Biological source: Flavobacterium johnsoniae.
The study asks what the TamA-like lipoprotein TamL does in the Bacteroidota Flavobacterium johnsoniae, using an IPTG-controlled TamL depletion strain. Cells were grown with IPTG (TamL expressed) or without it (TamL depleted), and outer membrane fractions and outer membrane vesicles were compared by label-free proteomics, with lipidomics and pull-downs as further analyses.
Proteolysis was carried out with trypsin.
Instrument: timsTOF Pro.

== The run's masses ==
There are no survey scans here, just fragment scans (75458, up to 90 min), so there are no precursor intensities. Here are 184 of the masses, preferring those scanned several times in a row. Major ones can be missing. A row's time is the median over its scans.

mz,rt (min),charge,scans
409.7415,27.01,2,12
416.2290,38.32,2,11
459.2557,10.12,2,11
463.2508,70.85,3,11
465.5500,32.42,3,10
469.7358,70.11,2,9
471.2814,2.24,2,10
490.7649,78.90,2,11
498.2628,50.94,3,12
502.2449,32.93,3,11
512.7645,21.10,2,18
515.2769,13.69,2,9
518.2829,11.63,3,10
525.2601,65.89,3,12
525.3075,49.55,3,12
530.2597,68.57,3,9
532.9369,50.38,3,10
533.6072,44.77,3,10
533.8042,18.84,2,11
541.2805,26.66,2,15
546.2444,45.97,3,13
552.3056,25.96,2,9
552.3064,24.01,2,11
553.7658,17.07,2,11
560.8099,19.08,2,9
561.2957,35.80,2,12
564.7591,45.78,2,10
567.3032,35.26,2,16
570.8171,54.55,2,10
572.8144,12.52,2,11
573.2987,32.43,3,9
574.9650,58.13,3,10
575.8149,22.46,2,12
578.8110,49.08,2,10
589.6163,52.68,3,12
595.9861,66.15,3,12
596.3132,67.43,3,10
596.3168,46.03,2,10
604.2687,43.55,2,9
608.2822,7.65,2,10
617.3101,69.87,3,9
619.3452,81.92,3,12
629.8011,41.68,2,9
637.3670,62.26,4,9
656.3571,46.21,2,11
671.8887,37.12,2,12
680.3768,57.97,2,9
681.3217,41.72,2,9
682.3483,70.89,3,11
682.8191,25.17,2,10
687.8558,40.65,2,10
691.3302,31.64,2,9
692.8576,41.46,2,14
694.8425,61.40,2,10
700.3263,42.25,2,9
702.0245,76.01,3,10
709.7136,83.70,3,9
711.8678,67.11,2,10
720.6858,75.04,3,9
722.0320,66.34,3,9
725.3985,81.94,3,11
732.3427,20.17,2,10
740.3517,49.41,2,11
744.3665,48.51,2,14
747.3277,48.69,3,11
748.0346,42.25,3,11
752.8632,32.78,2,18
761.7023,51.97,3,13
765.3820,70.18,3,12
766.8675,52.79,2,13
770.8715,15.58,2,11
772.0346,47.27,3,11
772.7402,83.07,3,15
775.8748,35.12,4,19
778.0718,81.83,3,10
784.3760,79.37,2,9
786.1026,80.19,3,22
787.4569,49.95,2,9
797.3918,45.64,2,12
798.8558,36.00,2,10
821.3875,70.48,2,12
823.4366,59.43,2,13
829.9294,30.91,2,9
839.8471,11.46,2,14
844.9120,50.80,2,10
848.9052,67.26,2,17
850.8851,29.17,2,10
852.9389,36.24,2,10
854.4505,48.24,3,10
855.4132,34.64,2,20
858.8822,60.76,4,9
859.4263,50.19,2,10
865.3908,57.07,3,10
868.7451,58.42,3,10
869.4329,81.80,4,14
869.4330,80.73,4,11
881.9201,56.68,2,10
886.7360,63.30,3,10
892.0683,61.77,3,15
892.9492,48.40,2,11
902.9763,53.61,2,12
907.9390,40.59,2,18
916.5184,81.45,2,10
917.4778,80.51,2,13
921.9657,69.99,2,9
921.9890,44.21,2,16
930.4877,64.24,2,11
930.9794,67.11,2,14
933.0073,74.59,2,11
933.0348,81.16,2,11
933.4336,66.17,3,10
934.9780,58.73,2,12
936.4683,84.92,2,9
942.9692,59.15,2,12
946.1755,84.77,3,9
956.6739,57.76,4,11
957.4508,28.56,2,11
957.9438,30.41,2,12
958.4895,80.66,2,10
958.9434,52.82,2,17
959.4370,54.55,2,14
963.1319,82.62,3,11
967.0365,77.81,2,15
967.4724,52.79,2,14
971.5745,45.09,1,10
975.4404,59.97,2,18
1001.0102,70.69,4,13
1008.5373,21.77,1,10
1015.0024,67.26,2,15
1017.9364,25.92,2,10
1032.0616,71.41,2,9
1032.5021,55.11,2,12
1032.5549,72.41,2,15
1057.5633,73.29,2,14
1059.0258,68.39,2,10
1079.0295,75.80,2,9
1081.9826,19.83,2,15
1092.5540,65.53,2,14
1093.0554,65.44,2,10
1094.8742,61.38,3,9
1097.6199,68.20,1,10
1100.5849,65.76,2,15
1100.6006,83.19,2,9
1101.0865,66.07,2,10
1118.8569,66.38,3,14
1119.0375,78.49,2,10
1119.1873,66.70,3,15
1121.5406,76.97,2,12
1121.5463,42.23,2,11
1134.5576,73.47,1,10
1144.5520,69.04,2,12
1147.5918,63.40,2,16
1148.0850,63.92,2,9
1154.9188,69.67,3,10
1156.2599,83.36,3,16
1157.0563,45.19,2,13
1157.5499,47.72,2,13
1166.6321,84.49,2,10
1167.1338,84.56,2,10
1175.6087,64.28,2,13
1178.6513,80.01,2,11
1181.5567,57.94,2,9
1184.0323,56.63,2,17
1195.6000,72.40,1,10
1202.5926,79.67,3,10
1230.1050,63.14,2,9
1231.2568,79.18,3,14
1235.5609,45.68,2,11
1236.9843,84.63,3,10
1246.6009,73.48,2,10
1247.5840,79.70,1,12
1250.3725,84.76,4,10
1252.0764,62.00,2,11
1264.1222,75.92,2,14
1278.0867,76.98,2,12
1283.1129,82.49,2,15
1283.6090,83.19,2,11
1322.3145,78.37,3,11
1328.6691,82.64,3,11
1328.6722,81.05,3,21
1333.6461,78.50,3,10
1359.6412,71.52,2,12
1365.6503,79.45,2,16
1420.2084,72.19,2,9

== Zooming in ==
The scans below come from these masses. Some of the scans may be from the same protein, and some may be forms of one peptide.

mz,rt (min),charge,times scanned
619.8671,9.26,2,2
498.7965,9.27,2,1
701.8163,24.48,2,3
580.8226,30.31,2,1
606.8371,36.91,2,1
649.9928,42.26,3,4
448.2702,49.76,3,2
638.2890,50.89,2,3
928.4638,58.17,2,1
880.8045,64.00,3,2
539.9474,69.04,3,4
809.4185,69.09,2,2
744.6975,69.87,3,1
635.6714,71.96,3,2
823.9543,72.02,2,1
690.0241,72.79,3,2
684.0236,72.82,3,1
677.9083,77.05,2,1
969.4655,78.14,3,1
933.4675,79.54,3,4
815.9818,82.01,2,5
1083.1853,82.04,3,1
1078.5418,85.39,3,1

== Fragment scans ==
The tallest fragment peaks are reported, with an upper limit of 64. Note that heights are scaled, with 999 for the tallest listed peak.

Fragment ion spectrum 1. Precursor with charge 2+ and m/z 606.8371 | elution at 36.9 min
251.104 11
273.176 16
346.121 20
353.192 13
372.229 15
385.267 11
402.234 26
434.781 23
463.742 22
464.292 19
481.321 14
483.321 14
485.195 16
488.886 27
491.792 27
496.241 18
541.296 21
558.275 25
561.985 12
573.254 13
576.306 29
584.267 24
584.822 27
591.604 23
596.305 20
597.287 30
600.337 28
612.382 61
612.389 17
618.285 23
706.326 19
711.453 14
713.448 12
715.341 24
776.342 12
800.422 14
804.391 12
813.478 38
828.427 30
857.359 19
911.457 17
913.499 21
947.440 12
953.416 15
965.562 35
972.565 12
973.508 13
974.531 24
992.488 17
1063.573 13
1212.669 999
Match: TEDRVNLPIR [90%]
Fragment assignments: 346.121 b3 | 481.321 y4-NH3 | 485.195 b4-NH3 | 491.792 y8++ | 584.267 b5-NH3 | 612.382 y5 | 711.453 y6 | 715.341 b6 | 800.422 a7 | 828.427 b7 | 965.562 y8-NH3 | 1212.669 prec

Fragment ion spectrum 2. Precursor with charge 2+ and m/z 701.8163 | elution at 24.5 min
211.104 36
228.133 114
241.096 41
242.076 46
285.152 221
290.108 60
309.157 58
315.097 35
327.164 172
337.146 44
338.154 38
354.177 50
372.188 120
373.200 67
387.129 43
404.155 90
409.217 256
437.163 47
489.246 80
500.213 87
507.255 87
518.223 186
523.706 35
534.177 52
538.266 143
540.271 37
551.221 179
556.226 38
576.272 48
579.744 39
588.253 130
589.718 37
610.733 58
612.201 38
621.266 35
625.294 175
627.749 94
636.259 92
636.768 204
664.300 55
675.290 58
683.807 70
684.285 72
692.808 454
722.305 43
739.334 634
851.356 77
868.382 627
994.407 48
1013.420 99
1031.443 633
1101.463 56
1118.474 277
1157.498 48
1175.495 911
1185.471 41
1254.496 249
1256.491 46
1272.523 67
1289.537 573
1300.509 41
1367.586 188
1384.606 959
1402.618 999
Match: INGSYENSESFR [99%]
Fragment assignments: 211.104 b2-NH3 | 228.133 b2 | 285.152 b3 | 354.177 b4-H2O | 372.188 b4 | 409.217 y3 | 437.163 int. GSYE | 518.223 b5-NH3 | 538.266 y4 | 551.221 y9-NH3++ | 579.744 y10-NH3++ | 588.253 y10++ | 625.294 y5 | 636.259 y11-H2O++ | 636.768 y11-NH3++ | 664.300 b6 | 692.808 prec-H2O++ | 722.305 y6-NH3 | 739.334 y6 | 851.356 y7-NH3 | 868.382 y7 | 994.407 b9 | 1013.420 y8-H2O | 1031.443 y8 | 1101.463 y9-NH3 | 1118.474 y9 | 1157.498 y10-H2O | 1175.495 y10 | 1272.523 y11-NH3 | 1289.537 y11 | 1402.618 prec

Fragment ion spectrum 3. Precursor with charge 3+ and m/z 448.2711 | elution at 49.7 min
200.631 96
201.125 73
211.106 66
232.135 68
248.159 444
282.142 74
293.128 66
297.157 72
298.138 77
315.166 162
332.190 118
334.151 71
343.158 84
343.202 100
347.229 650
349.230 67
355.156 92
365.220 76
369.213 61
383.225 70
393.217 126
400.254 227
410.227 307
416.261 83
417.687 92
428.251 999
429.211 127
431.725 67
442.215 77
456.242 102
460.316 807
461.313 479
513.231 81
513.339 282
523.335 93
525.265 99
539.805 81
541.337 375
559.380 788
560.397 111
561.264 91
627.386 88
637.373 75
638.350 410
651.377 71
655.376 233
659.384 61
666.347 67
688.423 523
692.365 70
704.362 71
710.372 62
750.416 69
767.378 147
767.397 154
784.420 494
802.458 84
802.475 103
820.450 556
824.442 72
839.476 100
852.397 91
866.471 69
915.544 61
Match: KGEILNEVIVTK [99%]
Fragment assignments: 201.125 int. VT | 248.159 y2 | 297.157 b3-H2O | 298.138 b3-NH3 | 315.166 b3 | 347.229 y3 | 400.254 a4 | 428.251 b4 | 456.242 int. LNEV | 460.316 y4 | 513.339 a5 | 539.805 b10-NH3++ | 541.337 b5 | 559.380 y5 | 627.386 a6 | 637.373 b6-H2O | 638.350 b6-NH3 | 655.376 b6 | 688.423 y6 | 767.397 b7-NH3 | 784.420 b7 | 802.475 y7 | 866.471 b8-NH3 | 915.544 y8

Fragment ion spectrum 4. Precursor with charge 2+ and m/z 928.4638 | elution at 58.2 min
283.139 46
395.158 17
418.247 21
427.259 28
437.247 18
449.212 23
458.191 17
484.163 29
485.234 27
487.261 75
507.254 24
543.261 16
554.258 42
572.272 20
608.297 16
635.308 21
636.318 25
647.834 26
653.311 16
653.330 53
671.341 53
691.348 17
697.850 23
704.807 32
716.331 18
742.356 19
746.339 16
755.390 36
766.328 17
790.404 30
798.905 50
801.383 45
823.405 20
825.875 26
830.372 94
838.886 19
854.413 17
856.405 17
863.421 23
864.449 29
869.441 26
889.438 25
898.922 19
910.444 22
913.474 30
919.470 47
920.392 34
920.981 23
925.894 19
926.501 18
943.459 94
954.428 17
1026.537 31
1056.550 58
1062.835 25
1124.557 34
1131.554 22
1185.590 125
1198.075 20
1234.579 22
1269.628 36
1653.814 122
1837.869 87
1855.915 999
Match: TTGPQSVELINNDPNTR [99%]
Fragment assignments: 283.139 int. GPQ | 485.234 b5 | 487.261 y4 | 554.258 b6-H2O | 572.272 b6 | 653.330 b7-H2O | 671.341 b7 | 716.331 y6 | 790.404 y14-NH3++ | 798.905 y14++ | 830.372 y7 | 869.441 y16-NH3++ | 913.474 b9 | 919.470 prec-H2O++ | 943.459 y8 | 1026.537 b10 | 1056.550 y9 | 1185.590 y10 | 1653.814 y15 | 1855.915 prec

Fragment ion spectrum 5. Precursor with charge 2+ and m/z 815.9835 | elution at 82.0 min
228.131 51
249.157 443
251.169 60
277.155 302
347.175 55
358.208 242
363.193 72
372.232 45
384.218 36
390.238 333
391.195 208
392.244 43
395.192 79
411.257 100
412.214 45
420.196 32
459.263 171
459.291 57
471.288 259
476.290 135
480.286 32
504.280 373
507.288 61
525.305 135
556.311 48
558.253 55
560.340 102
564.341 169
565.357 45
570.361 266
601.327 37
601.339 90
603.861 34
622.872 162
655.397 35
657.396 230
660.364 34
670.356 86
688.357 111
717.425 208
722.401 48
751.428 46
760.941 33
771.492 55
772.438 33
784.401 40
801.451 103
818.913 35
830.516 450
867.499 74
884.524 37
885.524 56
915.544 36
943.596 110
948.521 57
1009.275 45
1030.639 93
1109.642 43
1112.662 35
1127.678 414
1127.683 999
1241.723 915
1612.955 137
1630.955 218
Match: LYINPSLLFVINPK [99%]
Fragment assignments: 249.157 a2 | 277.155 b2 | 358.208 y3 | 372.232 b3-H2O | 390.238 b3 | 391.195 int. YIN | 411.257 int. PSLL | 471.288 y4 | 476.290 a4 | 504.280 b4 | 564.341 y10++ | 570.361 y5 | 601.339 b5 | 657.396 int. PSLLFV | 670.356 b6-H2O | 688.357 b6 | 717.425 y6 | 801.451 b7 | 830.516 y7 | 943.596 y8 | 1030.639 y9 | 1127.683 y10 | 1241.723 y11 | 1630.955 prec

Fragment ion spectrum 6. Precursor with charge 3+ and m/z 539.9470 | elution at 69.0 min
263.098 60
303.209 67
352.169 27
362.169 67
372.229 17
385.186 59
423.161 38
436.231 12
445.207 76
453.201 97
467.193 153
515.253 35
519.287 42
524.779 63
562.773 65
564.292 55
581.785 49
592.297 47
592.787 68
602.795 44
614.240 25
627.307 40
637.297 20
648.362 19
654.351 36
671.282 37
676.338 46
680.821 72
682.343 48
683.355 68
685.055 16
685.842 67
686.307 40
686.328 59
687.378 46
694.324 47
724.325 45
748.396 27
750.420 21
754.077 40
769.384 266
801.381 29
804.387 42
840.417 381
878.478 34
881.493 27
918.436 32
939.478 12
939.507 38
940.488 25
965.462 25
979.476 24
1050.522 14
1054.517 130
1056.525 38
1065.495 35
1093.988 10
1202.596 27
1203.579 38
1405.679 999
Match: VIGFFDVASYSEKR [99%]
Fragment assignments: 303.209 y2 | 362.169 int. FDV | 467.193 int. GFFD | 519.287 y4 | 592.297 y10-H2O++ | 592.787 y10-NH3++ | 682.343 y5 | 694.324 y12-H2O++ | 769.384 y6 | 840.417 y7 | 939.478 y8 | 1054.517 y9 | 1405.679 y12

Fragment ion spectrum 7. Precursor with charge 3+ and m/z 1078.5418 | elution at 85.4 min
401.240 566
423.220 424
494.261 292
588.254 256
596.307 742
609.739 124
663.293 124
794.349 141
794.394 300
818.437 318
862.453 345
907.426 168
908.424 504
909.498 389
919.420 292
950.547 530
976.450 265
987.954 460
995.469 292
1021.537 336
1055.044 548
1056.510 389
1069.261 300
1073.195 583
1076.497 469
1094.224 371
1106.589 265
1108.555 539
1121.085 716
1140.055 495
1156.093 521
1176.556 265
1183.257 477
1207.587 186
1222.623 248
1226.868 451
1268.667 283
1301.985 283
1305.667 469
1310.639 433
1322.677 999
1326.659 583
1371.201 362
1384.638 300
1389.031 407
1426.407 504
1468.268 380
Match: TDFLEGMLSTNVTVYQIVNSNLAQTAEFK [90%]
Fragment assignments: 423.220 y3 | 494.261 y4 | 663.293 b6 | 794.349 b7 | 794.394 y7 | 907.426 b8 | 976.450 b9-H2O | 1021.537 y9 | 1108.555 y10 | 1222.623 y11 | 1305.667 y24-H2O++

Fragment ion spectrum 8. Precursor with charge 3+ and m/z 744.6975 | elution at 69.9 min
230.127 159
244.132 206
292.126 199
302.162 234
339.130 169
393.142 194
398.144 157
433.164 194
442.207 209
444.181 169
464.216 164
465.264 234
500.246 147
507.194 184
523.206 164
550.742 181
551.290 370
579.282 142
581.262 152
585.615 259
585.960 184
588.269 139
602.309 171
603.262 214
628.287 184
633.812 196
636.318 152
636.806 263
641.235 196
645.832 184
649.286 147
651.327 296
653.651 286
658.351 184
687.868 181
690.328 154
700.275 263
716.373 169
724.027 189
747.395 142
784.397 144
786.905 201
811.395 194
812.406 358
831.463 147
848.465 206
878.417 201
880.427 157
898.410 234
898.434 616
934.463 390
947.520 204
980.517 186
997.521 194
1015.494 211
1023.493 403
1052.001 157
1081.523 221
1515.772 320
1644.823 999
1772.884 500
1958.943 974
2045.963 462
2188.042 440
Match: WSWQEAEVTTYKEVYANK [90%]
Fragment assignments: 244.132 y2-NH3 | 658.351 y11++ | 700.275 b5-NH3 | 878.417 y15-NH3++ | 1023.493 y17++ | 1515.772 y13 | 1644.823 y14 | 1772.884 y15 | 1958.943 y16 | 2045.963 y17

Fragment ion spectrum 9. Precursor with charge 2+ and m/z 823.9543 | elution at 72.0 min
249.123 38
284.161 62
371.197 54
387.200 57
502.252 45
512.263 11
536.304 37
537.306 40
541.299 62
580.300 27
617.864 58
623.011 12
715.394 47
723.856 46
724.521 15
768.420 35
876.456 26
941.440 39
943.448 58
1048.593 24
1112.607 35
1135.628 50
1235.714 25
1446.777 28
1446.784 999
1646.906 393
Match: SIPDVSGLDKVEFLK [75%]; else another sequence or form [25%]
Fragment assignments: 512.263 b5 | 536.304 y4 | 617.864 y11++ | 715.394 y13-NH3++ | 1048.593 y9 | 1135.628 y10 | 1446.784 y13

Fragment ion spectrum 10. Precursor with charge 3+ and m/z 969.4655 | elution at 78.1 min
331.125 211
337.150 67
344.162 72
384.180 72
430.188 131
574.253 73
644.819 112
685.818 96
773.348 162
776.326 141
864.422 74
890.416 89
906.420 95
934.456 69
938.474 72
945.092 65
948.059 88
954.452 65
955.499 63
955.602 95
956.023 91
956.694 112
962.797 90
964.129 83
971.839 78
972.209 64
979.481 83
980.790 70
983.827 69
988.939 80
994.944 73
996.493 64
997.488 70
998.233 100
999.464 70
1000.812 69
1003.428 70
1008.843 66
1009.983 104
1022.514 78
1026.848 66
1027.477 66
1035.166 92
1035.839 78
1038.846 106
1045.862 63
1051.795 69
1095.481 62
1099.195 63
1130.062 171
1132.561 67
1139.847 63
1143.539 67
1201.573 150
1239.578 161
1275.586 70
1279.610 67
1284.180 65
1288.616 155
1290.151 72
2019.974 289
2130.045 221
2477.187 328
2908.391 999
Match: SGGEVSMQIGSFAYYKPAFDFYGGLSK [60%]; else another sequence or form [40%]
Fragment assignments: 331.125 b4 | 430.188 b5 | 776.326 b8 | 1130.062 y20++ | 1201.573 y11 | 1279.610 y23-H2O++ | 1288.616 y23++ | 2477.187 y22

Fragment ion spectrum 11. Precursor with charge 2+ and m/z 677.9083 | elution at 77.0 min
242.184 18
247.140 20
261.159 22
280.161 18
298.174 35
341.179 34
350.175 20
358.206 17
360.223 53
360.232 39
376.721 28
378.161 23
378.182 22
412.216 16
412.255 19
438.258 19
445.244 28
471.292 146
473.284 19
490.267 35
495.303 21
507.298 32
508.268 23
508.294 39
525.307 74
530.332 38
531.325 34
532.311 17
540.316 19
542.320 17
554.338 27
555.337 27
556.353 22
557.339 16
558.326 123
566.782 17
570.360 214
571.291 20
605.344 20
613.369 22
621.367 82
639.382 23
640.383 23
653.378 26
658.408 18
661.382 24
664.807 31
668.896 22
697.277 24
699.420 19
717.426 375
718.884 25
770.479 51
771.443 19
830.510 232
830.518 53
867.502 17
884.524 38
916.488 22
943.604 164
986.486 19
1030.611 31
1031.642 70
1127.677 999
Relative to scan 5, this peptide measures about 276.15 Da lighter. The peaks in common include that scan's y3, y4, y5, y6, y7, y8 and y10. Moved by the same mass: scan 5's b6 to 412.216 (b4 here), b7 to 525.307 (b5 here).
Match: INPSLLFVINPK [99%]
Fragment assignments: 261.159 int. LF | 298.174 int. PSL | 341.179 y3-NH3 | 358.206 y3 | 412.216 b4 | 471.292 y4 | 507.298 b5-H2O | 508.268 b5-NH3 | 525.307 b5 | 555.337 y10-H2O++ | 558.326 int. PSLLF | 570.360 y5 | 621.367 y11++ | 668.896 prec-H2O++ | 717.426 y6 | 830.510 y7 | 867.502 b8-NH3 | 884.524 b8 | 943.604 y8 | 1030.611 y9 | 1127.677 y10

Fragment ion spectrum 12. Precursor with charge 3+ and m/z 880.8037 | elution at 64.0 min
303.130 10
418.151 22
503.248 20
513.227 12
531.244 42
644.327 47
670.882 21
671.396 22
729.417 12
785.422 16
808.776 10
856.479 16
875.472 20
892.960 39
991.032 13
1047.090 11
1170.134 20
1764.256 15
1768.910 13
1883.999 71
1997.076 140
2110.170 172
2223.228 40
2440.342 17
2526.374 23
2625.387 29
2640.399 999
Match: NSTDIILVNTNDKTEDRVNLPIR [90%]
Fragment assignments: 303.130 b3 | 418.151 b4 | 503.248 a5 | 513.227 b5-H2O | 531.244 b5 | 644.327 b6 | 670.882 y11++ | 785.422 y13++ | 856.479 b8 | 892.960 y15++ | 1047.090 y18-NH3++ | 1883.999 y16 | 1997.076 y17 | 2110.170 y18 | 2223.228 y19 | 2526.374 y22 | 2640.399 prec

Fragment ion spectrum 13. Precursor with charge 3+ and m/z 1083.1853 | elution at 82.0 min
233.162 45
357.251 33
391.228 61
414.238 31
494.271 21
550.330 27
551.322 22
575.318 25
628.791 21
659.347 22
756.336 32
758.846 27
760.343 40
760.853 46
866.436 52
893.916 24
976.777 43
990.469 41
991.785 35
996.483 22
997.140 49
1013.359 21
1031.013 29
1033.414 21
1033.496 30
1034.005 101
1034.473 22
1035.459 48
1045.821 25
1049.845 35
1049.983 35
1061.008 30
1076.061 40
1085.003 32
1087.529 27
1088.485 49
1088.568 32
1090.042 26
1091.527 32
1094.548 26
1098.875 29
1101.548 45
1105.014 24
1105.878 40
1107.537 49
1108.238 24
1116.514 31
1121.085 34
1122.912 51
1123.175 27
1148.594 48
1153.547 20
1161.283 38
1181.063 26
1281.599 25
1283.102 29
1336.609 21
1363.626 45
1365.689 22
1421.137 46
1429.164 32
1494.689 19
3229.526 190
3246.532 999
Match: IFFNYSDFFPN(deam)KPIPYFNTC(cam)DDIPFK [70%]; else another sequence or form [30%]
Fragment assignments: 233.162 a2 | 391.228 y3 | 628.791 y10++ | 758.846 y12++ | 866.436 b14++ | 996.483 b16++ | 1034.005 y17++ | 1034.473 b8 | 1061.008 b17-H2O++ | 1107.537 y18++ | 1181.063 y19++ | 1363.626 y22++ | 1429.164 b23++

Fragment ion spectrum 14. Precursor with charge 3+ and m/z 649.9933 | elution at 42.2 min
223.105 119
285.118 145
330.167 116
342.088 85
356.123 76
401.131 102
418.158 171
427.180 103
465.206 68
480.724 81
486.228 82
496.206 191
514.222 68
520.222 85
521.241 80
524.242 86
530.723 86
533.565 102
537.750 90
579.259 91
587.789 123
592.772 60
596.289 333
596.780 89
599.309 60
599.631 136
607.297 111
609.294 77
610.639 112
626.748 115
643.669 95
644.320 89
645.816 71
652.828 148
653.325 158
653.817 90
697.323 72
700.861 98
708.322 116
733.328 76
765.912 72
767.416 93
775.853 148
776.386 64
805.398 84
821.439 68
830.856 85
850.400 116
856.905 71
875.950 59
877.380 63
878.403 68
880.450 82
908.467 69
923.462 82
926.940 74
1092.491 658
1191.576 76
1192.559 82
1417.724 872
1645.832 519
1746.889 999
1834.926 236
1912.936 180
Relative to scan 12, the neutral mass is about 692.43 Da lighter. Shared peaks include that scan's b4 and b6. Moved by the same mass: scan 12's y16 to 1191.576 (y10 here), y18 to 1417.724 (y12 here).
Match: NSTDIILVNTNDKTEDR [90%]
Fragment assignments: 285.118 b3-H2O | 330.167 int. TDI | 401.131 b4-NH3 | 418.158 b4 | 480.724 y8-H2O++ | 514.222 b5-NH3 | 537.750 y9-H2O++ | 596.289 y10++ | 644.320 b6 | 652.828 y11++ | 653.325 y11++ isotope | 700.861 y12-NH3++ | 765.912 y13++ | 908.467 y16-H2O++ | 1092.491 y9 | 1191.576 y10 | 1417.724 y12 | 1645.832 y14 | 1746.889 y15

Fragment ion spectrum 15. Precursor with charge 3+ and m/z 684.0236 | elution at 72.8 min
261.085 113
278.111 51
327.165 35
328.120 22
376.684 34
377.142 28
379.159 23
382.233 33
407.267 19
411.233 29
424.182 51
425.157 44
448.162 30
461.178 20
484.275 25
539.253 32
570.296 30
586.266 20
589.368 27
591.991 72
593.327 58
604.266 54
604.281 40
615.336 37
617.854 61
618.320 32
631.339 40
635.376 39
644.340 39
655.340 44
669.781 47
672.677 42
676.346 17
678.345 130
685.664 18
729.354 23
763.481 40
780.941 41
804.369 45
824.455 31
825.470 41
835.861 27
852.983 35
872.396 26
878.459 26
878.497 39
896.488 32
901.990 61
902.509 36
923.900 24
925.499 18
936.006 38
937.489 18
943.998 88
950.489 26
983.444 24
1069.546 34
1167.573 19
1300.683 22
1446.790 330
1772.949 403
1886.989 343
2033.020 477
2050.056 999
Match: YNS(-h2o)GSIPDVSGLDKVEFLK [20%]; else YNSGS(-h2o)IPDVSGLDKVEFLK [20%]; else another sequence or form [60%]
Fragment assignments under the best match: 261.085 b2-NH3 | 278.111 b2 | 327.165 int. S(-h2o)GSI | 382.233 y6++ | 407.267 y3 | 586.266 b6-H2O | 604.266 b6 | 617.854 y11++ | 635.376 y5 | 678.345 prec-NH3+++ | 763.481 y6 | 878.459 y17-NH3++ | 878.497 y7 | 943.998 y18++ | 1446.790 y13 | 1772.949 y17 | 1886.989 y18 | 2050.056 prec

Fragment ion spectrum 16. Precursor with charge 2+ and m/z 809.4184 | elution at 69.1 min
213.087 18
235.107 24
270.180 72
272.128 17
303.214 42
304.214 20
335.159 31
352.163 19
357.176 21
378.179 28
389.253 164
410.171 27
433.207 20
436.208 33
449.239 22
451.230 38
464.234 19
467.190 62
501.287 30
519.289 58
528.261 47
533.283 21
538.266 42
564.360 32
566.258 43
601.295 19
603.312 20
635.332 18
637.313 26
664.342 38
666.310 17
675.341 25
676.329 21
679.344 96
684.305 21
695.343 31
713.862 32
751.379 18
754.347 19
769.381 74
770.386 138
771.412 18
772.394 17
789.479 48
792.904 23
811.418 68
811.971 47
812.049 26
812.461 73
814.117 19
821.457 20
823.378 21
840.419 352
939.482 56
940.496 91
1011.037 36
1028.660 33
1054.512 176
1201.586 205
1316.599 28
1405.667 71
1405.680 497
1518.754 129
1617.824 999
The same neutral mass as scan 6, in a different charge state and at about the same time. Shared peaks include scan 6's y2, y4, y6, y7, y8, y9 and y12.
Match: VIGFFDVASYSEKR [99%]
Fragment assignments: 270.180 b3 | 303.214 y2 | 352.163 int. GFF | 410.171 int. FFD | 433.207 int. FDVA | 467.190 int. GFFD | 519.289 y4 | 601.295 y10++ | 664.342 y5-H2O | 666.310 y11-NH3++ | 679.344 b6 | 751.379 y6-H2O | 769.381 y6 | 840.419 y7 | 939.482 y8 | 1054.512 y9 | 1201.586 y10 | 1405.680 y12 | 1518.754 y13 | 1617.824 prec

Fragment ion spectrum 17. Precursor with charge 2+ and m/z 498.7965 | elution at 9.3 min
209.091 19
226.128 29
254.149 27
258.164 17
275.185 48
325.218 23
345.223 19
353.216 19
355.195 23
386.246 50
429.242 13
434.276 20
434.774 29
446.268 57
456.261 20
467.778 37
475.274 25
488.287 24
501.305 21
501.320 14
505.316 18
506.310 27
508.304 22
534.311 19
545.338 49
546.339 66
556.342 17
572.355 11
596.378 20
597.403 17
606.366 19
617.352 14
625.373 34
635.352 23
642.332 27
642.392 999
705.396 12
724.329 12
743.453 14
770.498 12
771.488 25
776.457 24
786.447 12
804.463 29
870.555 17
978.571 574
Match: EPKPVTAVR [99%]
Fragment assignments: 209.091 b2-H2O | 345.223 y3 | 355.195 b3 | 429.242 y4-NH3 | 434.276 y8++ | 446.268 y4 | 545.338 y5 | 625.373 y6-NH3 | 635.352 b6-NH3 | 642.392 y6 | 705.396 b7-H2O | 770.498 y7 | 804.463 b8-H2O

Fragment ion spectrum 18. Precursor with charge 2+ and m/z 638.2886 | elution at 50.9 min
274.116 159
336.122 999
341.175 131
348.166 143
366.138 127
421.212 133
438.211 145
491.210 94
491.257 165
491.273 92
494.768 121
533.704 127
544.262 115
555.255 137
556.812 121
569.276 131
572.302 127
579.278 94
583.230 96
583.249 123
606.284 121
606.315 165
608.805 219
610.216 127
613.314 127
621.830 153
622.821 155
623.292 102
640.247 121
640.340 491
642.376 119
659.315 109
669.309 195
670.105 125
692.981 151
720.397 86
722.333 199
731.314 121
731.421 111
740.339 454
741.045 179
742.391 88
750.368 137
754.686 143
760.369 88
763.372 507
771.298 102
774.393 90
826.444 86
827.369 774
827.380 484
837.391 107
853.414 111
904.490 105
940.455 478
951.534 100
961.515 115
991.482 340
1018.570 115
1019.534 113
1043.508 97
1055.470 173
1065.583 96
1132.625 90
Match: GYDLSANNM(ox)FK [99%]
Fragment assignments: 336.122 b3 | 491.257 y4-CH4SO | 555.255 y4 | 606.284 prec-CH4SO++ | 669.309 y5 | 740.339 y6 | 763.372 y7-CH4SO | 827.369 y7 | 940.455 y8 | 991.482 y9-CH4SO | 1055.470 y9

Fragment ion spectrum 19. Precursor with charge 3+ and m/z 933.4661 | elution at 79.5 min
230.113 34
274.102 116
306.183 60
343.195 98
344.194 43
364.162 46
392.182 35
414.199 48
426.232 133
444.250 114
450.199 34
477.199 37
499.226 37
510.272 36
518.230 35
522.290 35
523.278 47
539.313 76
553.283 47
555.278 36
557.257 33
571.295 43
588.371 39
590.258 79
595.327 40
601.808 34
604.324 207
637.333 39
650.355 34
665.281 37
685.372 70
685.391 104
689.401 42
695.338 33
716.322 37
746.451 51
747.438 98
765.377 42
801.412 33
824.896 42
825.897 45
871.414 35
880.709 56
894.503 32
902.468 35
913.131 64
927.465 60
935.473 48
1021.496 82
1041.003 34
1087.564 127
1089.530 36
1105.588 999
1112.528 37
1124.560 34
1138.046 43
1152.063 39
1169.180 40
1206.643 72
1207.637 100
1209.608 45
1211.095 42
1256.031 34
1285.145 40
Match: TQITLQGDYLSADWTPDFGTGIIGTK [90%]
Fragment assignments: 230.113 b2 | 274.102 int. SAD | 343.195 b3 | 392.182 int. DYL | 414.199 int. LQGD | 426.232 b4-H2O | 444.250 b4 | 539.313 b5-H2O | 588.371 y6 | 685.391 b6 | 746.451 y8 | 824.896 y16-NH3++ | 927.465 prec-H2O+++ | 1087.564 y11-H2O | 1105.588 y11 | 1112.528 y21-H2O++ | 1206.643 y12 | 1207.637 y12 isotope | 1285.145 y24++

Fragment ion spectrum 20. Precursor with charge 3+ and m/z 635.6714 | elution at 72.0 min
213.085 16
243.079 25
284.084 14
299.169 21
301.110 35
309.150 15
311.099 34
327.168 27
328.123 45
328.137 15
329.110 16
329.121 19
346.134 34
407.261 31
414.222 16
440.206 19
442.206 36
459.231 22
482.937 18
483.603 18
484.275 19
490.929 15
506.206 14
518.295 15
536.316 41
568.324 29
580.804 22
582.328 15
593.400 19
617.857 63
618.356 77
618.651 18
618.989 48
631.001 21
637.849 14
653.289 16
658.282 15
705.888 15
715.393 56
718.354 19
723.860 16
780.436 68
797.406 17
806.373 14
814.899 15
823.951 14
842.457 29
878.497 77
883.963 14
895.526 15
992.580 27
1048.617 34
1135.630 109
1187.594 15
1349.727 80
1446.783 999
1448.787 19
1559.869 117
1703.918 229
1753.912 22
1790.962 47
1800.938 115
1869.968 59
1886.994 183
Match: NSGSIPDVSGLDKVEFLK [99%]
Fragment assignments: 213.085 int. PD | 328.123 b4-H2O | 329.110 b4-NH3 | 346.134 b4 | 407.261 y3 | 518.295 y4-H2O | 536.316 y4 | 568.324 y10++ | 617.857 y11++ | 618.356 y5-NH3 | 653.289 b7-H2O | 715.393 y13-NH3++ | 780.436 y14++ | 814.899 b16-NH3++ | 823.951 y15++ | 878.497 y7 | 1048.617 y9 | 1135.630 y10 | 1349.727 y12 | 1446.783 y13 | 1559.869 y14 | 1703.918 y16 | 1790.962 y17

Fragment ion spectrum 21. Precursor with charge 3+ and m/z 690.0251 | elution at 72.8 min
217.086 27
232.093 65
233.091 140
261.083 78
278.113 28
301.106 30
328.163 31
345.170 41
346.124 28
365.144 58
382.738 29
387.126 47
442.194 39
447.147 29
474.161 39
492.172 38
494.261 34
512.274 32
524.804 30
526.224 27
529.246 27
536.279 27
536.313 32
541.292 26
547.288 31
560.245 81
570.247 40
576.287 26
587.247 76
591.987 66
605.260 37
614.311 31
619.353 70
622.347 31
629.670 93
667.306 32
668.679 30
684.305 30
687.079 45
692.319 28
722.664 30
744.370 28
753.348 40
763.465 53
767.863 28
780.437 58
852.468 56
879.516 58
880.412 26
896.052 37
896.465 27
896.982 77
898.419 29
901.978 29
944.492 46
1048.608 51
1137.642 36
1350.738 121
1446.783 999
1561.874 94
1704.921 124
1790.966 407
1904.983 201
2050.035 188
Compared with scan 20, this peptide measures about 163.06 Da heavier. Recurring here: that scan's y4, y9, y13, y14++ and y17.
Match: YNSGSIPDVSGLDKVEFLK [90%]
Fragment assignments: 232.093 int. SGS | 261.083 b2-NH3 | 278.113 b2 | 365.144 b3 | 492.172 b5-NH3 | 524.804 y9++ | 536.313 y4 | 605.260 b6-NH3 | 763.465 y6 | 780.437 y14++ | 852.468 y16++ | 944.492 y18-NH3++ | 1048.608 y9 | 1446.783 y13 | 1790.966 y17 | 1904.983 y18

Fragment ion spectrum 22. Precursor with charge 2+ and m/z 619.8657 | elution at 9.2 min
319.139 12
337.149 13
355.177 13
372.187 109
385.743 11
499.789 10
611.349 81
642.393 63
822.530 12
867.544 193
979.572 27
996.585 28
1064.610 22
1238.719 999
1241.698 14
Match: NKEPKPVTAVR [99%]
Fragment assignments: 372.187 b3 | 385.743 y7++ | 611.349 prec-NH3++ | 642.393 y6 | 867.544 y8 | 996.585 y9 | 1064.610 b10 | 1238.719 prec

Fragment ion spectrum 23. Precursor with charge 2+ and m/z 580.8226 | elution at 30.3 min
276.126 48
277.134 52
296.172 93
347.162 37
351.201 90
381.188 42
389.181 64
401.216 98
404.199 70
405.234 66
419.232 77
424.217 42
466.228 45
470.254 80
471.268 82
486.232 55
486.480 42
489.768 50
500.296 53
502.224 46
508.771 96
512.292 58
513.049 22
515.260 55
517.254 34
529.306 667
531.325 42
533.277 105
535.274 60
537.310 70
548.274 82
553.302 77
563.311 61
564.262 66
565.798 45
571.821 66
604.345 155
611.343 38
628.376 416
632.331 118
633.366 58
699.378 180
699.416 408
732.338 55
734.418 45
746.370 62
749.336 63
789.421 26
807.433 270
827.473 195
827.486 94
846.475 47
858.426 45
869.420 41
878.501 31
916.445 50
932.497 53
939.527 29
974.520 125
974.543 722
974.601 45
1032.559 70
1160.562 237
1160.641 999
Match: SVFQAVPERK [99%]
Fragment assignments: 405.234 y7-H2O++ | 512.292 y4-NH3 | 515.260 b5-H2O | 529.306 y4 | 533.277 b5 | 537.310 y9++ | 571.821 prec-H2O++ | 604.345 a6 | 611.343 y5-NH3 | 628.376 y5 | 632.331 b6 | 699.416 y6 | 827.473 y7 | 858.426 b8 | 974.543 y8 | 1160.641 prec

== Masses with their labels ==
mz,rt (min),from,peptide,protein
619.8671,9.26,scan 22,NKEPKPVTAVR,TonB-dependent siderophore receptor (A5FHK7)
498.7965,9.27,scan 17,EPKPVTAVR,TonB-dependent siderophore receptor (A5FHK7)
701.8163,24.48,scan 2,INGSYENSESFR,TonB-dependent siderophore receptor (A5FHK7)
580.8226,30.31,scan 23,SVFQAVPERK,Hypothetical lipoprotein (A5FK08)
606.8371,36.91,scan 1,TEDRVNLPIR,Hypothetical lipoprotein (A5FK08)
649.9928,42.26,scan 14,NSTDIILVNTNDKTEDR,Hypothetical lipoprotein (A5FK08)
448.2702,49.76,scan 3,KGEILNEVIVTK,TonB-dependent siderophore receptor (A5FHK7)
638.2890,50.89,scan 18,GYDLSANNM(ox)FK,TonB-dependent siderophore receptor (A5FHK7)
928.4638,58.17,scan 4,TTGPQSVELINNDPNTR,Hypothetical lipoprotein (A5FK08)
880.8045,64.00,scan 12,NSTDIILVNTNDKTEDRVNLPIR,Hypothetical lipoprotein (A5FK08)
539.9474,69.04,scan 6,VIGFFDVASYSEKR,Hypothetical lipoprotein (A5FK08)
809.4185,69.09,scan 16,VIGFFDVASYSEKR,Hypothetical lipoprotein (A5FK08)
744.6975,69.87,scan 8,WSWQEAEVTTYKEVYANK,TonB-dependent siderophore receptor (A5FHK7)
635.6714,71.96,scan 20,NSGSIPDVSGLDKVEFLK,TonB-dependent siderophore receptor (A5FHK7)
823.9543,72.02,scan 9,SIPDVSGLDKVEFLK (uncertain),"TonB-dependent siderophore receptor (A5FHK7), if the peptide is right"
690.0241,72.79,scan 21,YNSGSIPDVSGLDKVEFLK,TonB-dependent siderophore receptor (A5FHK7)
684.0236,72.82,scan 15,YNS(-h2o)GSIPDVSGLDKVEFLK (only a guess),"TonB-dependent siderophore receptor (A5FHK7), if the peptide is right"
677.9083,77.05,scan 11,INPSLLFVINPK,TonB-dependent siderophore receptor (A5FHK7)
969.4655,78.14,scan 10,SGGEVSMQIGSFAYYKPAFDFYGGLSK (uncertain),"TonB-dependent siderophore receptor (A5FHK7), if the peptide is right"
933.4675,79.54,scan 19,TQITLQGDYLSADWTPDFGTGIIGTK,TonB-dependent siderophore receptor (A5FHK7)
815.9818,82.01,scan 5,LYINPSLLFVINPK,TonB-dependent siderophore receptor (A5FHK7)
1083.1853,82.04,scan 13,IFFNYSDFFPN(deam)KPIPYFNTC(cam)DDIPFK (uncertain),"Hypothetical lipoprotein (A5FK08), if the peptide is right"
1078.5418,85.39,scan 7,TDFLEGMLSTNVTVYQIVNSNLAQTAEFK,TonB-dependent siderophore receptor (A5FHK7)

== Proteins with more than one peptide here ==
- Scans 1, 4, 6, 12, 14, 16 and 23: 6 peptides of Hypothetical lipoprotein (Fjoh_1435, A5FK08). These scans cover residues 96-105, 186-202, 209-231 and 296-309 of its 391 residues. Scan 13 may belong here too.
- Scans 2, 3, 5, 7, 8, 11, 17, 18, 19, 20, 21 and 22: 12 peptides of TonB-dependent siderophore receptor (Fjoh_2280, A5FHK7). These scans cover residues 38-60, 115-125, 130-148, 207-218, 226-265, 442-459 and 532-560 of its 742 residues. Scans 9, 10 and 15 may belong here too.